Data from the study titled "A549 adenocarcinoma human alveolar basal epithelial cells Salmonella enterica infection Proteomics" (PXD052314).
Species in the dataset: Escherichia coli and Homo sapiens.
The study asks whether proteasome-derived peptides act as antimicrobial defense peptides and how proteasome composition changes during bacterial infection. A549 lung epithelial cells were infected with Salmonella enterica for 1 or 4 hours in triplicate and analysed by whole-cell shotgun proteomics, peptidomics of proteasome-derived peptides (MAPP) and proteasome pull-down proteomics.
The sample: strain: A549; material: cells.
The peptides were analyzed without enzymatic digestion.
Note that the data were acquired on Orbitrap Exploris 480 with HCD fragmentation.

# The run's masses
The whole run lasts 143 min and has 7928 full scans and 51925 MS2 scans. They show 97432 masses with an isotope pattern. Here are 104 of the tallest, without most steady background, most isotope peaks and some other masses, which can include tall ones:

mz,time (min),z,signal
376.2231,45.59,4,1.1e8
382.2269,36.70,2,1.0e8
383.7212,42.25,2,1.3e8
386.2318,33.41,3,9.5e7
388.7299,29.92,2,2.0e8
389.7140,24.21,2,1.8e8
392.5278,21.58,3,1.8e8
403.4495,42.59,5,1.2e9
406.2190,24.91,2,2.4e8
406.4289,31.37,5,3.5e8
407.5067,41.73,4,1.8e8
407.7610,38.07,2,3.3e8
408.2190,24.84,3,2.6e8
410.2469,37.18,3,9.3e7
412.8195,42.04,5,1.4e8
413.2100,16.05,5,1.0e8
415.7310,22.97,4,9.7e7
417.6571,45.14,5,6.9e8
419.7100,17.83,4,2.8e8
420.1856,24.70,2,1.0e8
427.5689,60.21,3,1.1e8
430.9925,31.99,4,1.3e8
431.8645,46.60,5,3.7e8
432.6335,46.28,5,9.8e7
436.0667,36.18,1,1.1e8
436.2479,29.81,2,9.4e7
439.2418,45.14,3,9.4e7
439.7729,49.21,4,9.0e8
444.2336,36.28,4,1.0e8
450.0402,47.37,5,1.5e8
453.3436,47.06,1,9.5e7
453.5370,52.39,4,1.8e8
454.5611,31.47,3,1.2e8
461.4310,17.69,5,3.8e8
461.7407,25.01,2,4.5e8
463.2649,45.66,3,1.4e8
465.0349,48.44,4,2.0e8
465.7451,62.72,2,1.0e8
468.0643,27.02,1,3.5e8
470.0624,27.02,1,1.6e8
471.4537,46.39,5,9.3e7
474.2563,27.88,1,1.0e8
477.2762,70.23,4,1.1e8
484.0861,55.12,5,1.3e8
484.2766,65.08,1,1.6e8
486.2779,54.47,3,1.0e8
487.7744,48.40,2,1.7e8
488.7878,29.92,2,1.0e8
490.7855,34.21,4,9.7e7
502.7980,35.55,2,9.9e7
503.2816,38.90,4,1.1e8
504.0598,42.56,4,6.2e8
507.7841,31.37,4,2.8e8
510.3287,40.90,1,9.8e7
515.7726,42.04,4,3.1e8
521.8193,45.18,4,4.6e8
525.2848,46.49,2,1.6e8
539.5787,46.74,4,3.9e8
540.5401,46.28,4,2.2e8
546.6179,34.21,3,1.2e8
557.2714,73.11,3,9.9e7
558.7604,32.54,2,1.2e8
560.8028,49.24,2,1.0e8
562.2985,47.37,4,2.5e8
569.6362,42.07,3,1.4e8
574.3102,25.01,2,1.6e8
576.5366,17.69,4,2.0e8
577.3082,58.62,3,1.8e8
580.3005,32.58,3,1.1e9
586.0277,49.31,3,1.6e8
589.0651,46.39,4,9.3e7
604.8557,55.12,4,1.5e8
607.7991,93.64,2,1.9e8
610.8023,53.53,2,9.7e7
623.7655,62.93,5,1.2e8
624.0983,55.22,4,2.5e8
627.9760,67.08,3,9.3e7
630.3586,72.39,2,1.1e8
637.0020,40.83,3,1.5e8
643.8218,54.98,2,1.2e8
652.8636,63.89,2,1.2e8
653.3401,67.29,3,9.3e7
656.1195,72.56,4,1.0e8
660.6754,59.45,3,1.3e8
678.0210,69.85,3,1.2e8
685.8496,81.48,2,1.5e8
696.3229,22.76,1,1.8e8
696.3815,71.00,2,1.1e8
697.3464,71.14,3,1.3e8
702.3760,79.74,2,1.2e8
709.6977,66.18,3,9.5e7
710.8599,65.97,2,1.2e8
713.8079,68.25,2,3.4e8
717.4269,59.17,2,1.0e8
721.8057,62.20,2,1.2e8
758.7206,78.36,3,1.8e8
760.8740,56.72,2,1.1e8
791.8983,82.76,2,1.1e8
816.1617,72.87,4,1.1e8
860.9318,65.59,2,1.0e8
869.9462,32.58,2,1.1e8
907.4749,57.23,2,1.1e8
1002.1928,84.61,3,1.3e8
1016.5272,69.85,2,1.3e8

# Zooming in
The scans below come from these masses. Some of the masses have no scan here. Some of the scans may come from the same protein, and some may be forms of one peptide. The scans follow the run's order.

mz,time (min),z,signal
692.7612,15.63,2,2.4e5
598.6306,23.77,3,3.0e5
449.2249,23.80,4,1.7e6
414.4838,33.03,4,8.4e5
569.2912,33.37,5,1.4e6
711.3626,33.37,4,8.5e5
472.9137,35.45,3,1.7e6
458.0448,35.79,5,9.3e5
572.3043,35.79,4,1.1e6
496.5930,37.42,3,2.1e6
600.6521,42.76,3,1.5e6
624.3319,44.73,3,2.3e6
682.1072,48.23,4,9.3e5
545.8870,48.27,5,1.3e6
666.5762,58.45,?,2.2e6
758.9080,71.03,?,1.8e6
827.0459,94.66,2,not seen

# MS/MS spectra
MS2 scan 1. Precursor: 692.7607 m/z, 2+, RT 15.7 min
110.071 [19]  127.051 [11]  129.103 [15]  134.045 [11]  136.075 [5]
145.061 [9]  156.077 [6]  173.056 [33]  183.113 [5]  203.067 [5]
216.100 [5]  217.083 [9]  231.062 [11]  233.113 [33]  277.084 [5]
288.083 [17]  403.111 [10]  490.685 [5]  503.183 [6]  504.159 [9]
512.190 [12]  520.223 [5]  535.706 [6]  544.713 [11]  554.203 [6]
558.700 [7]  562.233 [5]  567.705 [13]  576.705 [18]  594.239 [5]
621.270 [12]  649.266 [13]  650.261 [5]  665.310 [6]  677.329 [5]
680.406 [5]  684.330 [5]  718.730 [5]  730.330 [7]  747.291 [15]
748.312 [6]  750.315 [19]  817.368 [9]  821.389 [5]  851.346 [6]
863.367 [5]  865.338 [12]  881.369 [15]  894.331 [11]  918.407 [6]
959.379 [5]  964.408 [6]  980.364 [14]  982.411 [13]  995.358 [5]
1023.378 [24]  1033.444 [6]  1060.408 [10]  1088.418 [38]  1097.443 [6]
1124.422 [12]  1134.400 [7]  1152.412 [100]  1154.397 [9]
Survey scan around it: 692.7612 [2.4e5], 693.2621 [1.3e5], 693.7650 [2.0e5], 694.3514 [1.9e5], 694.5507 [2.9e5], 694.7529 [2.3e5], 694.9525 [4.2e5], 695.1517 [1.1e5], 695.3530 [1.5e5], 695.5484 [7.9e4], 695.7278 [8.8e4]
Top candidate: GDDDTSRM[Oxidation]EEVD
ID confidence: confident
Fragment annotation:
134.045 → y1
145.061 → a2
173.056 → b2
203.067 → internal DD-CO
217.083 → internal DT
231.062 → internal DD
233.113 → y2
277.084 → internal M[Oxidation]E
288.083 → b3
403.111 → b4
503.183 → b9-H2O(2+)
504.159 → b5
512.190 → b9(2+)
520.223 → internal SRM[Oxidation]E
562.233 → internal RM[Oxidation]EE
567.705 → b10-H2O(2+)
576.705 → b10(2+)
747.291 → b7
817.368 → y7-CH4SO
881.369 → y7
894.331 → b8
964.408 → y8-H2O
982.411 → y8
1023.378 → b9
1033.444 → y9-CH4SO
1088.418 → b10-CH4SO
1097.443 → y9
1124.422 → a10
1134.400 → b10-H2O
1152.412 → b10

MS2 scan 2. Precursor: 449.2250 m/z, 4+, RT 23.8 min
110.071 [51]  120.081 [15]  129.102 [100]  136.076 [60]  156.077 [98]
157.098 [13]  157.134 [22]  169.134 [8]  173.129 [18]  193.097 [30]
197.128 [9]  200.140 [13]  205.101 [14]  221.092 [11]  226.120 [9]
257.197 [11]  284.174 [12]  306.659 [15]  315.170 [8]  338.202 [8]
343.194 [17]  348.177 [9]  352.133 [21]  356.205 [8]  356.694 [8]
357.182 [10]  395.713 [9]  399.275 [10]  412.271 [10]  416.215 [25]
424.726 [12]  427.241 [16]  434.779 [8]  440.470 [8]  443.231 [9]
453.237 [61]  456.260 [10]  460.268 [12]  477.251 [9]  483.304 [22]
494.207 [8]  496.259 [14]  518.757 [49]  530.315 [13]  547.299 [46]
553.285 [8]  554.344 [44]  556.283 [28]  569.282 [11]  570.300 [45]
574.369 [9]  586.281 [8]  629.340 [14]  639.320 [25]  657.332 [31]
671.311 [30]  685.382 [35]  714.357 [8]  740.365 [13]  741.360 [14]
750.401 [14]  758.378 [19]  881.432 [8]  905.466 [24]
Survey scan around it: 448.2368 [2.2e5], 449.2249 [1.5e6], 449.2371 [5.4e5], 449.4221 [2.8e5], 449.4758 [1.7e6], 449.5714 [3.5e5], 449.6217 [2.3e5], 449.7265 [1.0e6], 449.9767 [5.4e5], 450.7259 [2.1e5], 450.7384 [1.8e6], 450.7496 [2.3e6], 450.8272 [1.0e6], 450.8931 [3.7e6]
Top candidate: ALRDNSTMGYMAAKKH
ID confidence: confident
Fragment annotation:
110.071 → imm. H
136.076 → imm. Y
156.077 → y1
157.134 → a2
193.097 → internal GY-CO
200.140 → internal AK
221.092 → internal GY
257.197 → internal KK
284.174 → y2
343.194 → y6(2+)
352.133 → internal MGY
399.275 → internal AAKK
412.271 → y3
416.215 → y7-NH3(2+)
424.726 → y7(2+)
453.237 → y8(2+)
456.260 → b4
483.304 → y4
518.757 → y9(2+)
554.344 → y5
569.282 → y10(2+)
570.300 → b5
629.340 → a6
639.320 → b6-H2O
657.332 → b6
685.382 → y6
740.365 → b7-H2O
741.360 → b7-NH3
758.378 → b7
905.466 → y8

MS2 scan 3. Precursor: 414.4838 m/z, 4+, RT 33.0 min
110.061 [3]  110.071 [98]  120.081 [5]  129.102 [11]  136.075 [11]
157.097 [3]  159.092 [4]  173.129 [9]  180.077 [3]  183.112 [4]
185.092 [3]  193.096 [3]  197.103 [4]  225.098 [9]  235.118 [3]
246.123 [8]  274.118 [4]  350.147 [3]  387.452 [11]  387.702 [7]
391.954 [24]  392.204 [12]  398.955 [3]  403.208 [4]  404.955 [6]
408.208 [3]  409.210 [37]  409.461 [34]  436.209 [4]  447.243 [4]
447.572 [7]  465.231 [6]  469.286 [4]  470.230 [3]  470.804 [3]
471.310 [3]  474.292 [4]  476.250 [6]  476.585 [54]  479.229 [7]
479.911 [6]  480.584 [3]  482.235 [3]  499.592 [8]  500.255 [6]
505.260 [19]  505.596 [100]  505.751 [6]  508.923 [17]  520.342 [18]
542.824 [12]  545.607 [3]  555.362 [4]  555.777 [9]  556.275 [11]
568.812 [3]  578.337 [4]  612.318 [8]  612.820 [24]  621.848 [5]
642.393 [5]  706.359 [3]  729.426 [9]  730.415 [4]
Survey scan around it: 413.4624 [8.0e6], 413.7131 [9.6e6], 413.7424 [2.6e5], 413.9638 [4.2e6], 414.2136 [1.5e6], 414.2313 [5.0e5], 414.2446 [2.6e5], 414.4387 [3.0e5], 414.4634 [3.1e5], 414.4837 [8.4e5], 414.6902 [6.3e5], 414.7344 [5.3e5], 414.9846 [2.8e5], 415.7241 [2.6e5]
Top candidate: QVANSAFVERLRKH
ID confidence: leaning
Fragment annotation:
110.071 → imm. H
120.081 → imm. F
469.286 → y7(2+)
482.235 → b5-H2O
500.255 → b5
542.824 → y8(2+)
578.337 → y9(2+)
621.848 → y10(2+)

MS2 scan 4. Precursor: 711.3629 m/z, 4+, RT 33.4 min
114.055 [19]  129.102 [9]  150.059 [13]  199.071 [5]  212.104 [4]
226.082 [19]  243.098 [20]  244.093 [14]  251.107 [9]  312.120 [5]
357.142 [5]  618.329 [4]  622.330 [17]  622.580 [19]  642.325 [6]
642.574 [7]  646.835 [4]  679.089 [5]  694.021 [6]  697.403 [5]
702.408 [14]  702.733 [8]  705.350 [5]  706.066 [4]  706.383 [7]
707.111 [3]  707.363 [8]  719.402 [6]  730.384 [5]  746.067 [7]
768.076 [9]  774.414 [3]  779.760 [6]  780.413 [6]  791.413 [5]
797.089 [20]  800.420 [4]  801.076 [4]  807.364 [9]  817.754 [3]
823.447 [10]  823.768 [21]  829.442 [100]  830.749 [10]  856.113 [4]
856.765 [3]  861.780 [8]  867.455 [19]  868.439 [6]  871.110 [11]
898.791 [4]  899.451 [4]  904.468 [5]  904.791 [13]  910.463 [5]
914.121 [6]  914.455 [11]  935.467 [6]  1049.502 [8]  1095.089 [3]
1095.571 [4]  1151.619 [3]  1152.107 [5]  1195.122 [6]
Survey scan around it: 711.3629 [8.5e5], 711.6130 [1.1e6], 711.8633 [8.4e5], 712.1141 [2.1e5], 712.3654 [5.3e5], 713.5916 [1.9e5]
Top candidate: [Acetyl]-AENPSLENHRIKSFKNKGRDVETM
ID confidence: fairly confident
Fragment annotation:
114.055 → b1
150.059 → y1
212.104 → internal NP
226.082 → internal EN-H2O
243.098 → b2
244.093 → internal EN
251.107 → y2
357.142 → b3
622.330 → y21(4+)
622.580 → y21(4+) isotope
707.111 → precursor-NH3(4+)
707.363 → b12-H2O(2+)
730.384 → y18(3+)
768.076 → y19(3+)
797.089 → y20(3+)
807.364 → y7
829.442 → y21(3+)
867.455 → y22(3+)
910.463 → y23(3+)
935.467 → y8
1049.502 → y9
1151.619 → y19(2+)
1195.122 → y20(2+)

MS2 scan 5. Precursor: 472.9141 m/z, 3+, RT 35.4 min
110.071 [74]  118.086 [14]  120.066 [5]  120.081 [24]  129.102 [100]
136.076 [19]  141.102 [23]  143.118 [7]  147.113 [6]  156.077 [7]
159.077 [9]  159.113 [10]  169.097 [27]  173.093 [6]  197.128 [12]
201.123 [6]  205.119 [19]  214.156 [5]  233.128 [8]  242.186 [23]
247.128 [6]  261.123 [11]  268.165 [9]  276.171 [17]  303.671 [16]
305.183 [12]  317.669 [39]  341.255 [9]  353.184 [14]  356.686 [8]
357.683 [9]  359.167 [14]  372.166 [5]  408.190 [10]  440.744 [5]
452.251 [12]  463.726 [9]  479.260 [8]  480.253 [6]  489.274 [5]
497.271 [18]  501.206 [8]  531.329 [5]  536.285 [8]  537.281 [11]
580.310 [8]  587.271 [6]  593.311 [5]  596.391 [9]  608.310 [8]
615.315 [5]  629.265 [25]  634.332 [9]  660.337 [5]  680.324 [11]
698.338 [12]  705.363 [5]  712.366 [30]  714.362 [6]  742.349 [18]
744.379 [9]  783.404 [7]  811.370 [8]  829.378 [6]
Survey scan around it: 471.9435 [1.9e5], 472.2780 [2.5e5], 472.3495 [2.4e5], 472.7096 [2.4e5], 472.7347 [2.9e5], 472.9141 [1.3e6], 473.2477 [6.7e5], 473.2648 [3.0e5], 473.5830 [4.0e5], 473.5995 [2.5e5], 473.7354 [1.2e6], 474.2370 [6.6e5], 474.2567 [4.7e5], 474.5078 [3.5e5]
Top candidate: PAVTQHAPYFKGT
ID confidence: confident
Fragment annotation:
110.071 → imm. H
120.066 → y1
120.081 → imm. F
136.076 → imm. Y
141.102 → a2
159.077 → y2-H2O
169.097 → b2
201.123 → internal VT
233.128 → internal PY-CO
261.123 → internal PY
268.165 → b3
276.171 → internal FK
305.183 → y3
317.669 → b6(2+)
353.184 → b7(2+)
356.686 → y6(2+)
408.190 → internal PYF
452.251 → y4
479.260 → b5-H2O
497.271 → b5
536.285 → internal PYFK
593.311 → internal PYFKG
615.315 → y5
634.332 → b6
660.337 → y12(2+)
705.363 → b7
712.366 → y6
783.404 → y7

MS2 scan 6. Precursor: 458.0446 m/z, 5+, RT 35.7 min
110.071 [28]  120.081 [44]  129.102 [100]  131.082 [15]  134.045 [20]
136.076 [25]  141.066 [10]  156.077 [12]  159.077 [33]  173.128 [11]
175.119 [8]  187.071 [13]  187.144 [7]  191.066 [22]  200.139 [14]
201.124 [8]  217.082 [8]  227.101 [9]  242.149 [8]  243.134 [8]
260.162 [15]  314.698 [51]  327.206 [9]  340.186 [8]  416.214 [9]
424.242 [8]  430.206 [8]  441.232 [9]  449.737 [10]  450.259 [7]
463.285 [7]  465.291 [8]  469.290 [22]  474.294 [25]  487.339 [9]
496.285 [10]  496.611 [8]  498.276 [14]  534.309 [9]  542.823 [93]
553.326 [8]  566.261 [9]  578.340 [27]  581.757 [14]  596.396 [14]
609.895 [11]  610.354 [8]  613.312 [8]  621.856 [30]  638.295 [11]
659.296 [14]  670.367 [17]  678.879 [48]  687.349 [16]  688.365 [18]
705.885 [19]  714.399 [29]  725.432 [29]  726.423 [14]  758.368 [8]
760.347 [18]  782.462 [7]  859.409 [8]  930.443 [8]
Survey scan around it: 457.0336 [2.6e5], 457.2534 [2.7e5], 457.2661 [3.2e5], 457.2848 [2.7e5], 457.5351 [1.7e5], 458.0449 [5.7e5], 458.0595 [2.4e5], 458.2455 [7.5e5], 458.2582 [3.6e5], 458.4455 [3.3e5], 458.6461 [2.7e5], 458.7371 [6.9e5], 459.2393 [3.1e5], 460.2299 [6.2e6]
Top candidate: TGETKDQVANSAFVERLRKH
ID confidence: fairly confident
Fragment annotation:
110.071 → imm. H
120.081 → imm. F
131.082 → a2
141.066 → b2-H2O
156.077 → y1
159.077 → b2
187.071 → internal GE
416.214 → internal GETK
430.206 → b8(2+)
469.290 → y7(2+)
534.309 → y8-NH3(2+)
542.823 → y8(2+)
566.261 → b11(2+)
578.340 → y9(2+)
621.856 → y10(2+)
670.367 → y11-NH3(2+)
678.879 → y11(2+)
705.885 → y12-NH3(2+)
714.399 → y12(2+)
760.347 → b7
859.409 → b8
930.443 → b9

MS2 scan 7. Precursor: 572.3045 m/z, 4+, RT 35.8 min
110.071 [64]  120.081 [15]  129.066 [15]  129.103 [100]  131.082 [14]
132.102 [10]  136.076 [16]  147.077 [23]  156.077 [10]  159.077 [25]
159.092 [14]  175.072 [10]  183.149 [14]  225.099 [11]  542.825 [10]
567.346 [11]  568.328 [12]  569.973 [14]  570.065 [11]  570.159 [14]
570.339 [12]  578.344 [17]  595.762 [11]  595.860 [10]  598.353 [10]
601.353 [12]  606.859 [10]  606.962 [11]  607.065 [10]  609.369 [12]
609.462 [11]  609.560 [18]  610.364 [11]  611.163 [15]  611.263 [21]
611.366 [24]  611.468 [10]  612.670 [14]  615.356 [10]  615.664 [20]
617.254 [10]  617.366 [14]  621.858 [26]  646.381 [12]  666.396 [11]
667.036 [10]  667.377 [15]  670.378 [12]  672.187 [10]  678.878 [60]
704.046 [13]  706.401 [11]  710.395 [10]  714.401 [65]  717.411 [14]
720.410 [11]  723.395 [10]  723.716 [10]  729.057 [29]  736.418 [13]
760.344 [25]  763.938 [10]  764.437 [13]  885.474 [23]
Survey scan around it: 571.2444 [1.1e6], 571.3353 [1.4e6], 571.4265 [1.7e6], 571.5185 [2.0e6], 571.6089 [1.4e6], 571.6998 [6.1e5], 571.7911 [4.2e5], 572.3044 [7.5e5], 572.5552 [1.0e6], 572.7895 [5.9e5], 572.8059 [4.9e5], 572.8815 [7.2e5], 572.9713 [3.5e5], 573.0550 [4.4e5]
Same neutral mass as scan 6, at another charge and at about the same time. The peaks in common include that scan's b2, b7, y1, y8(2+), y9(2+), y10(2+), y11(2+) and y12(2+).
Top candidate: TGETKDQVANSAFVERLRKH
ID confidence: confident
Fragment annotation:
110.071 → imm. H
120.081 → imm. F
131.082 → a2
156.077 → y1
159.077 → b2
542.825 → y8(2+)
578.344 → y9(2+)
621.858 → y10(2+)
667.036 → y17(3+)
667.377 → y17(3+) isotope
670.378 → y11-NH3(2+)
678.878 → y11(2+)
714.401 → y12(2+)
729.057 → y19(3+)
760.344 → b7
763.938 → y13(2+)
764.437 → y13(2+) isotope
885.474 → y15(2+)

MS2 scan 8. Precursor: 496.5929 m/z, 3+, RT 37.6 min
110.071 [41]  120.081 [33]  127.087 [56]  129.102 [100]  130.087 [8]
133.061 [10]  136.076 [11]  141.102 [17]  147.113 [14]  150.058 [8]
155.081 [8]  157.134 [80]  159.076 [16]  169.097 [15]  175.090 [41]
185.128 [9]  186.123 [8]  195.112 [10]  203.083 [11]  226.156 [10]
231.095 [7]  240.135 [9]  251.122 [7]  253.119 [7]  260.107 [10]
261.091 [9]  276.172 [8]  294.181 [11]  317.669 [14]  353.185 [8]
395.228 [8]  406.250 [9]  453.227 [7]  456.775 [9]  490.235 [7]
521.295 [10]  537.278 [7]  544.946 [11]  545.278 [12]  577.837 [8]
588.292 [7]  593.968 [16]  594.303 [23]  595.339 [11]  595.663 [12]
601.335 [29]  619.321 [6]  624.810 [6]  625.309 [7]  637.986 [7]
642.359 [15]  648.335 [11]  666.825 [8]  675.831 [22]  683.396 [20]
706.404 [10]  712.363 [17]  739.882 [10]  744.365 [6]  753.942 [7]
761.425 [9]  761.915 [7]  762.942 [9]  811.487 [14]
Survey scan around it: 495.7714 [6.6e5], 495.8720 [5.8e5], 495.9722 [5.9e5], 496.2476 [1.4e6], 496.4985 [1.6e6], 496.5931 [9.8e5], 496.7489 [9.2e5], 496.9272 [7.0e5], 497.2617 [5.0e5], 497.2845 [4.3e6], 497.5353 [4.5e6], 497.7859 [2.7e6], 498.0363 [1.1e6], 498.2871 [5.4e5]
Relative to scan 5, this peptide measures about 71.04 Da heavier. The peaks in common include scan 5's y6. Shifted by that mass, divided by the ion's charge: scan 5's b2 to 240.135 (b3 here), b6(2+) to 353.185 (b7(2+) here).
Top candidate: APAVTQHAPYFKGT
ID confidence: tentative
Fragment annotation:
110.071 → imm. H
120.081 → imm. F
136.076 → imm. Y
141.102 → a2
159.076 → y2-H2O
169.097 → b2
240.135 → b3
353.185 → b7(2+)
624.810 → y11(2+)
625.309 → y11(2+) isotope
712.363 → y6

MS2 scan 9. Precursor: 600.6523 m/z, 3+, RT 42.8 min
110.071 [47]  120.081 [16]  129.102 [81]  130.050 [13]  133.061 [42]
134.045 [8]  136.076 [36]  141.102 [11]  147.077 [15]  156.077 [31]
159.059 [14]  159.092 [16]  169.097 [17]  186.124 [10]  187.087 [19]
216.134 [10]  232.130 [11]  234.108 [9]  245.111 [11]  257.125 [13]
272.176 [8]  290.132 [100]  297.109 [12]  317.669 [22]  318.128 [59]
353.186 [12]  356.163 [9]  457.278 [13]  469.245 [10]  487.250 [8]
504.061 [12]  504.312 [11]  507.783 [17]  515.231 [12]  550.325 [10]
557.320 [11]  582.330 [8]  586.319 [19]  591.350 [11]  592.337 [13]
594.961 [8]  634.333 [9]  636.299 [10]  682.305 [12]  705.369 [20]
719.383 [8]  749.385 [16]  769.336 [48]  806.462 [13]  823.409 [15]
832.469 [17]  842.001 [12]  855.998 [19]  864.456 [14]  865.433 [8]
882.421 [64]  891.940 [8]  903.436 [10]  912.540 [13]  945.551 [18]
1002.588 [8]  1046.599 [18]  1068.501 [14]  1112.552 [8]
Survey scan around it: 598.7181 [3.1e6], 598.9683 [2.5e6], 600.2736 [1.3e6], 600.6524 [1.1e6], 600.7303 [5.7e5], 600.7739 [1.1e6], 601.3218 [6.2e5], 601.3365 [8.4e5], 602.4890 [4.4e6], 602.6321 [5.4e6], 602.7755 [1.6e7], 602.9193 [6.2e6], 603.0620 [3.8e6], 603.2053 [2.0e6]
Compared with scan 5, the neutral mass is about 383.21 Da heavier. Shared peaks include that scan's b2, b6, b6(2+), b7 and b7(2+).
Top candidate: PAVTQHAPYFKGTAVVN
ID confidence: fairly confident
Fragment annotation:
110.071 → imm. H
120.081 → imm. F
133.061 → y1
136.076 → imm. Y
141.102 → a2
169.097 → b2
232.130 → y2
317.669 → b6(2+)
353.186 → b7(2+)
634.333 → b6
705.369 → b7
1112.552 → b10
Probable second peptide in the scan: MWISKQEYD, 2+, precursor 600.27. Ions: y1 134.045, y2 297.109, b2 318.128, y5 682.305, y6 769.336, y7 882.421, b7 903.436, y8 1068.501

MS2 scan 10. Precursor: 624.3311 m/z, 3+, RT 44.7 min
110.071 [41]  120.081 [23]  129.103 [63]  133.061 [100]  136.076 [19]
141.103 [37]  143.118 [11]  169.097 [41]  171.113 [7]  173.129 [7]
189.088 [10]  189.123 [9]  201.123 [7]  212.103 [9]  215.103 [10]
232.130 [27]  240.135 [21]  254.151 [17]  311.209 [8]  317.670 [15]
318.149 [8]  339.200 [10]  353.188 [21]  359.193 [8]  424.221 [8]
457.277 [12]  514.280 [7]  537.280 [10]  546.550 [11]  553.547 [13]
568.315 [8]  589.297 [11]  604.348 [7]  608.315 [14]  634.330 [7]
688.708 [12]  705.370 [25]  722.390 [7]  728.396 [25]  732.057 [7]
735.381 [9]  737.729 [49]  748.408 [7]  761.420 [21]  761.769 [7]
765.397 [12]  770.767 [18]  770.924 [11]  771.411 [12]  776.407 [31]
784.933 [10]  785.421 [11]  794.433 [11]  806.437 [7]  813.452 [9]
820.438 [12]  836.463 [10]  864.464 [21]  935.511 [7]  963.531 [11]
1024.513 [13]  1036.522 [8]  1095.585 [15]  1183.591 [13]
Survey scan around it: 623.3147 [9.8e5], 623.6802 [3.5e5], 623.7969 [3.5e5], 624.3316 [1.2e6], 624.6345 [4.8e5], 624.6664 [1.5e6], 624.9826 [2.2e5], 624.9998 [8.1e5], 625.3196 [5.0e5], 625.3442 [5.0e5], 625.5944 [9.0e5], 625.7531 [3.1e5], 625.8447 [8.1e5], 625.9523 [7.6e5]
Against scan 9, this peptide measures about 71.04 Da heavier. Shared peaks include that scan's y1 and y2. Shifted by that mass, divided by the ion's charge: scan 9's b2 to 240.135 (b3 here), b6 to 705.370 (b7 here), b6(2+) to 353.188 (b7(2+) here), b7 to 776.407 (b8 here), b10 to 1183.591 (b11 here).
Top candidate: APAVTQHAPYFKGTAVVN
ID confidence: confident
Fragment annotation:
110.071 → imm. H
120.081 → imm. F
133.061 → y1
136.076 → imm. Y
141.103 → a2
143.118 → internal AV-CO
169.097 → b2
171.113 → internal AV
173.129 → internal VT-CO
201.123 → internal VT
215.103 → y2-NH3
232.130 → y2
240.135 → b3
311.209 → a4
339.200 → b4
353.188 → b7(2+)
568.315 → b6
634.330 → internal PAVTQH
705.370 → b7
735.381 → b14(2+)
748.408 → a8
776.407 → b8
820.438 → b16(2+)
1036.522 → b10
1095.585 → y10
1183.591 → b11

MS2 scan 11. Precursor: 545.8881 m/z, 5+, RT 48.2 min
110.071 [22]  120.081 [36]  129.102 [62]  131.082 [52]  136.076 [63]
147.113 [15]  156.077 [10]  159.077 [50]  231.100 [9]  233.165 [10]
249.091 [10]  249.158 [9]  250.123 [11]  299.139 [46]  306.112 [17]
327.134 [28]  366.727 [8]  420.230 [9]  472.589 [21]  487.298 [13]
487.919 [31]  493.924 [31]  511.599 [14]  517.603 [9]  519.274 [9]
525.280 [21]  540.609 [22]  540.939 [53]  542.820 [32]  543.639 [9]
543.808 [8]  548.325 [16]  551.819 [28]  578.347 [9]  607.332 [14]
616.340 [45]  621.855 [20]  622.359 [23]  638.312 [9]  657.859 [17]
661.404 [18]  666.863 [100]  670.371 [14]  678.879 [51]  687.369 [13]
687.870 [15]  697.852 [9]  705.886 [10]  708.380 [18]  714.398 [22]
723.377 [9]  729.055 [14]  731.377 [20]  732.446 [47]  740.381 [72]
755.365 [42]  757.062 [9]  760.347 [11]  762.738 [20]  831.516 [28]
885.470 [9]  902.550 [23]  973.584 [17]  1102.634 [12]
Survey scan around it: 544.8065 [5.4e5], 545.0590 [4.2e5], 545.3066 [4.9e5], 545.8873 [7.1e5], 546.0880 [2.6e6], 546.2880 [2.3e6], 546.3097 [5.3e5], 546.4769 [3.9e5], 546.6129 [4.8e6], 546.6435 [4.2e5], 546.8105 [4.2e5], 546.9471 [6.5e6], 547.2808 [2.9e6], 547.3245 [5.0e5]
Compared with scan 7, this peptide measures about 439.22 Da heavier. Recurring here: that scan's y1, y8(2+), y9(2+), y10(2+), y11(2+), y12(2+), y15(2+) and y19(3+).
Top candidate: YYITGETKDQVANSAFVERLRKH
ID confidence: fairly confident
Fragment annotation:
110.071 → imm. H
120.081 → imm. F
136.076 → imm. Y
156.077 → y1
299.139 → a2
327.134 → b2
542.820 → y8(2+)
578.347 → y9(2+)
621.855 → y10(2+)
622.359 → y10(2+) isotope
670.371 → y11-NH3(2+)
678.879 → y11(2+)
705.886 → y12-NH3(2+)
714.398 → y12(2+)
729.055 → y19(3+)
762.738 → y20(3+)
885.470 → y15(2+)

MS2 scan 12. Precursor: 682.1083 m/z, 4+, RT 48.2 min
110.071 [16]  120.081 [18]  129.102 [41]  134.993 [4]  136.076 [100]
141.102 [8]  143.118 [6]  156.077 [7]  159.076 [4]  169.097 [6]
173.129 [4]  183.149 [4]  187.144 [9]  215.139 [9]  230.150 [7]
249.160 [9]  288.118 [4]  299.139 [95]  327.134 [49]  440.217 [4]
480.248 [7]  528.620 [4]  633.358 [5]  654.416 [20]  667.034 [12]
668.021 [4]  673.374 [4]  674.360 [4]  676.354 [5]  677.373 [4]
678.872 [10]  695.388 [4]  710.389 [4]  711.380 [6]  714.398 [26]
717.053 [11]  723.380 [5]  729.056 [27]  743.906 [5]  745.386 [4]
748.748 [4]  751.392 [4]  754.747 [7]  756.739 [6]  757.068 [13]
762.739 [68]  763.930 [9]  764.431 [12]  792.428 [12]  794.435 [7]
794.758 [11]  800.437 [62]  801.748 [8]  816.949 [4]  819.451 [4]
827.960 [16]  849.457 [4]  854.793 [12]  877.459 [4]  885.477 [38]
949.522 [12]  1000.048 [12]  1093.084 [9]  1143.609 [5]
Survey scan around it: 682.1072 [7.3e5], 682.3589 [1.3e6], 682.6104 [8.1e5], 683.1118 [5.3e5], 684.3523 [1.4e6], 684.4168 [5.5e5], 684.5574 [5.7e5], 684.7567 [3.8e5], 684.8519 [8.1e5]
The same neutral mass as scan 11, in a different charge state and at about the same time. The peaks in common include scan 11's b2, y1, y11(2+), y12(2+), y15(2+), y19(3+) and y20(3+).
Top candidate: YYITGETKDQVANSAFVERLRKH
ID confidence: confident
Fragment annotation:
110.071 → imm. H
120.081 → imm. F
136.076 → imm. Y
156.077 → y1
159.076 → internal TG
187.144 → internal IT-CO
215.139 → internal IT
230.150 → internal TK
288.118 → internal TGE
299.139 → a2
327.134 → b2
440.217 → b3
633.358 → y16(3+)
667.034 → y17(3+)
678.872 → y11(2+)
714.398 → y12(2+)
729.056 → y19(3+)
762.739 → y20(3+)
763.930 → y13(2+)
764.431 → y13(2+) isotope
800.437 → y21(3+)
819.451 → y14-NH3(2+)
827.960 → y14(2+)
854.793 → y22(3+)
885.477 → y15(2+)
949.522 → y16(2+)
1000.048 → y17(2+)
1093.084 → y19(2+)
1143.609 → y20(2+)

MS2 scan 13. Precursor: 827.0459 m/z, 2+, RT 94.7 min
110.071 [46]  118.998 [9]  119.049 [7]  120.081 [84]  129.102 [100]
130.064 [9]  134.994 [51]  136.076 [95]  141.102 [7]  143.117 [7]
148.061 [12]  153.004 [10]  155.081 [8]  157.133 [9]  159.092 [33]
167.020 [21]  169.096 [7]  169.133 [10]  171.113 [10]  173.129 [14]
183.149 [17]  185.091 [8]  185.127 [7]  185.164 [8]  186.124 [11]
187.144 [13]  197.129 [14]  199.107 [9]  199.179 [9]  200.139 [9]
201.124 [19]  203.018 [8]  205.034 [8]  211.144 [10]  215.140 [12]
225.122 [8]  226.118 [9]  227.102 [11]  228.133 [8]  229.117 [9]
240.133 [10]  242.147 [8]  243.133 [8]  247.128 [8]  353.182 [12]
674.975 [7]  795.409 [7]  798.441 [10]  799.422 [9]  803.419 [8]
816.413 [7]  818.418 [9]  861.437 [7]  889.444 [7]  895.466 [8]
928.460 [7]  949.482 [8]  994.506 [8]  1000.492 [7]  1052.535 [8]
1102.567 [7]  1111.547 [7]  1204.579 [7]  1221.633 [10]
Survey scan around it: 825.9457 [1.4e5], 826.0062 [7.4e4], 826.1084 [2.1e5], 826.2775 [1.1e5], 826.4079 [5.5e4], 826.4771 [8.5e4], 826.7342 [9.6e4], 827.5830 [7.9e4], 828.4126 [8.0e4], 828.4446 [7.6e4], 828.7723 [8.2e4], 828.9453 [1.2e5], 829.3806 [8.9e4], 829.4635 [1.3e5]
Top candidate: none found

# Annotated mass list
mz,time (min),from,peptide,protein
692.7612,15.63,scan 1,GDDDTSRM[Oxidation]EEVD,HSP90AA1
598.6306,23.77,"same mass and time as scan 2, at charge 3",ALRDNSTMGYMAAKKH,HSP90AA1
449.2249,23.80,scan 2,ALRDNSTMGYMAAKKH,HSP90AA1
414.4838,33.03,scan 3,QVANSAFVERLRKH (uncertain),"HSP90AA1, if the peptide is right"
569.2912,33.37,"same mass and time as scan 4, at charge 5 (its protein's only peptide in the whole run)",[Acetyl]-AENPSLENHRIKSFKNKGRDVETM,KPNA3 (rests on one peptide)
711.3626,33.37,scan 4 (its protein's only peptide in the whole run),[Acetyl]-AENPSLENHRIKSFKNKGRDVETM,KPNA3 (rests on one peptide)
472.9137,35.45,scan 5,PAVTQHAPYFKGT,PRDX3
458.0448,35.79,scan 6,TGETKDQVANSAFVERLRKH,HSP90AA1
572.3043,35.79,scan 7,TGETKDQVANSAFVERLRKH,HSP90AA1
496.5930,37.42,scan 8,APAVTQHAPYFKGT (uncertain),"PRDX3, if the peptide is right"
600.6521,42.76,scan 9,PAVTQHAPYFKGTAVVN,PRDX3
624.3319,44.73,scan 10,APAVTQHAPYFKGTAVVN,PRDX3
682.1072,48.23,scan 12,YYITGETKDQVANSAFVERLRKH,HSP90AA1
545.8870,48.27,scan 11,YYITGETKDQVANSAFVERLRKH,HSP90AA1
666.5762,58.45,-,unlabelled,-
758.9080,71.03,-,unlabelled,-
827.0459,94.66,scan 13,unlabelled,-

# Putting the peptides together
- Scans 1, 2, 6, 7, 11 and 12: 4 peptides of Heat shock protein HSP 90-alpha (HSP90AA1, P07900). These scans cover residues 492-514, 618-633 and 721-732 of its 732 residues. Scan 3 may belong here too.
- Scans 5, 9 and 10: 3 peptides of Thioredoxin-dependent peroxide reductase, mitochondrial (PRDX3, P30048). These scans cover residues 62-79 of its 256 residues. Scan 8 may belong here too.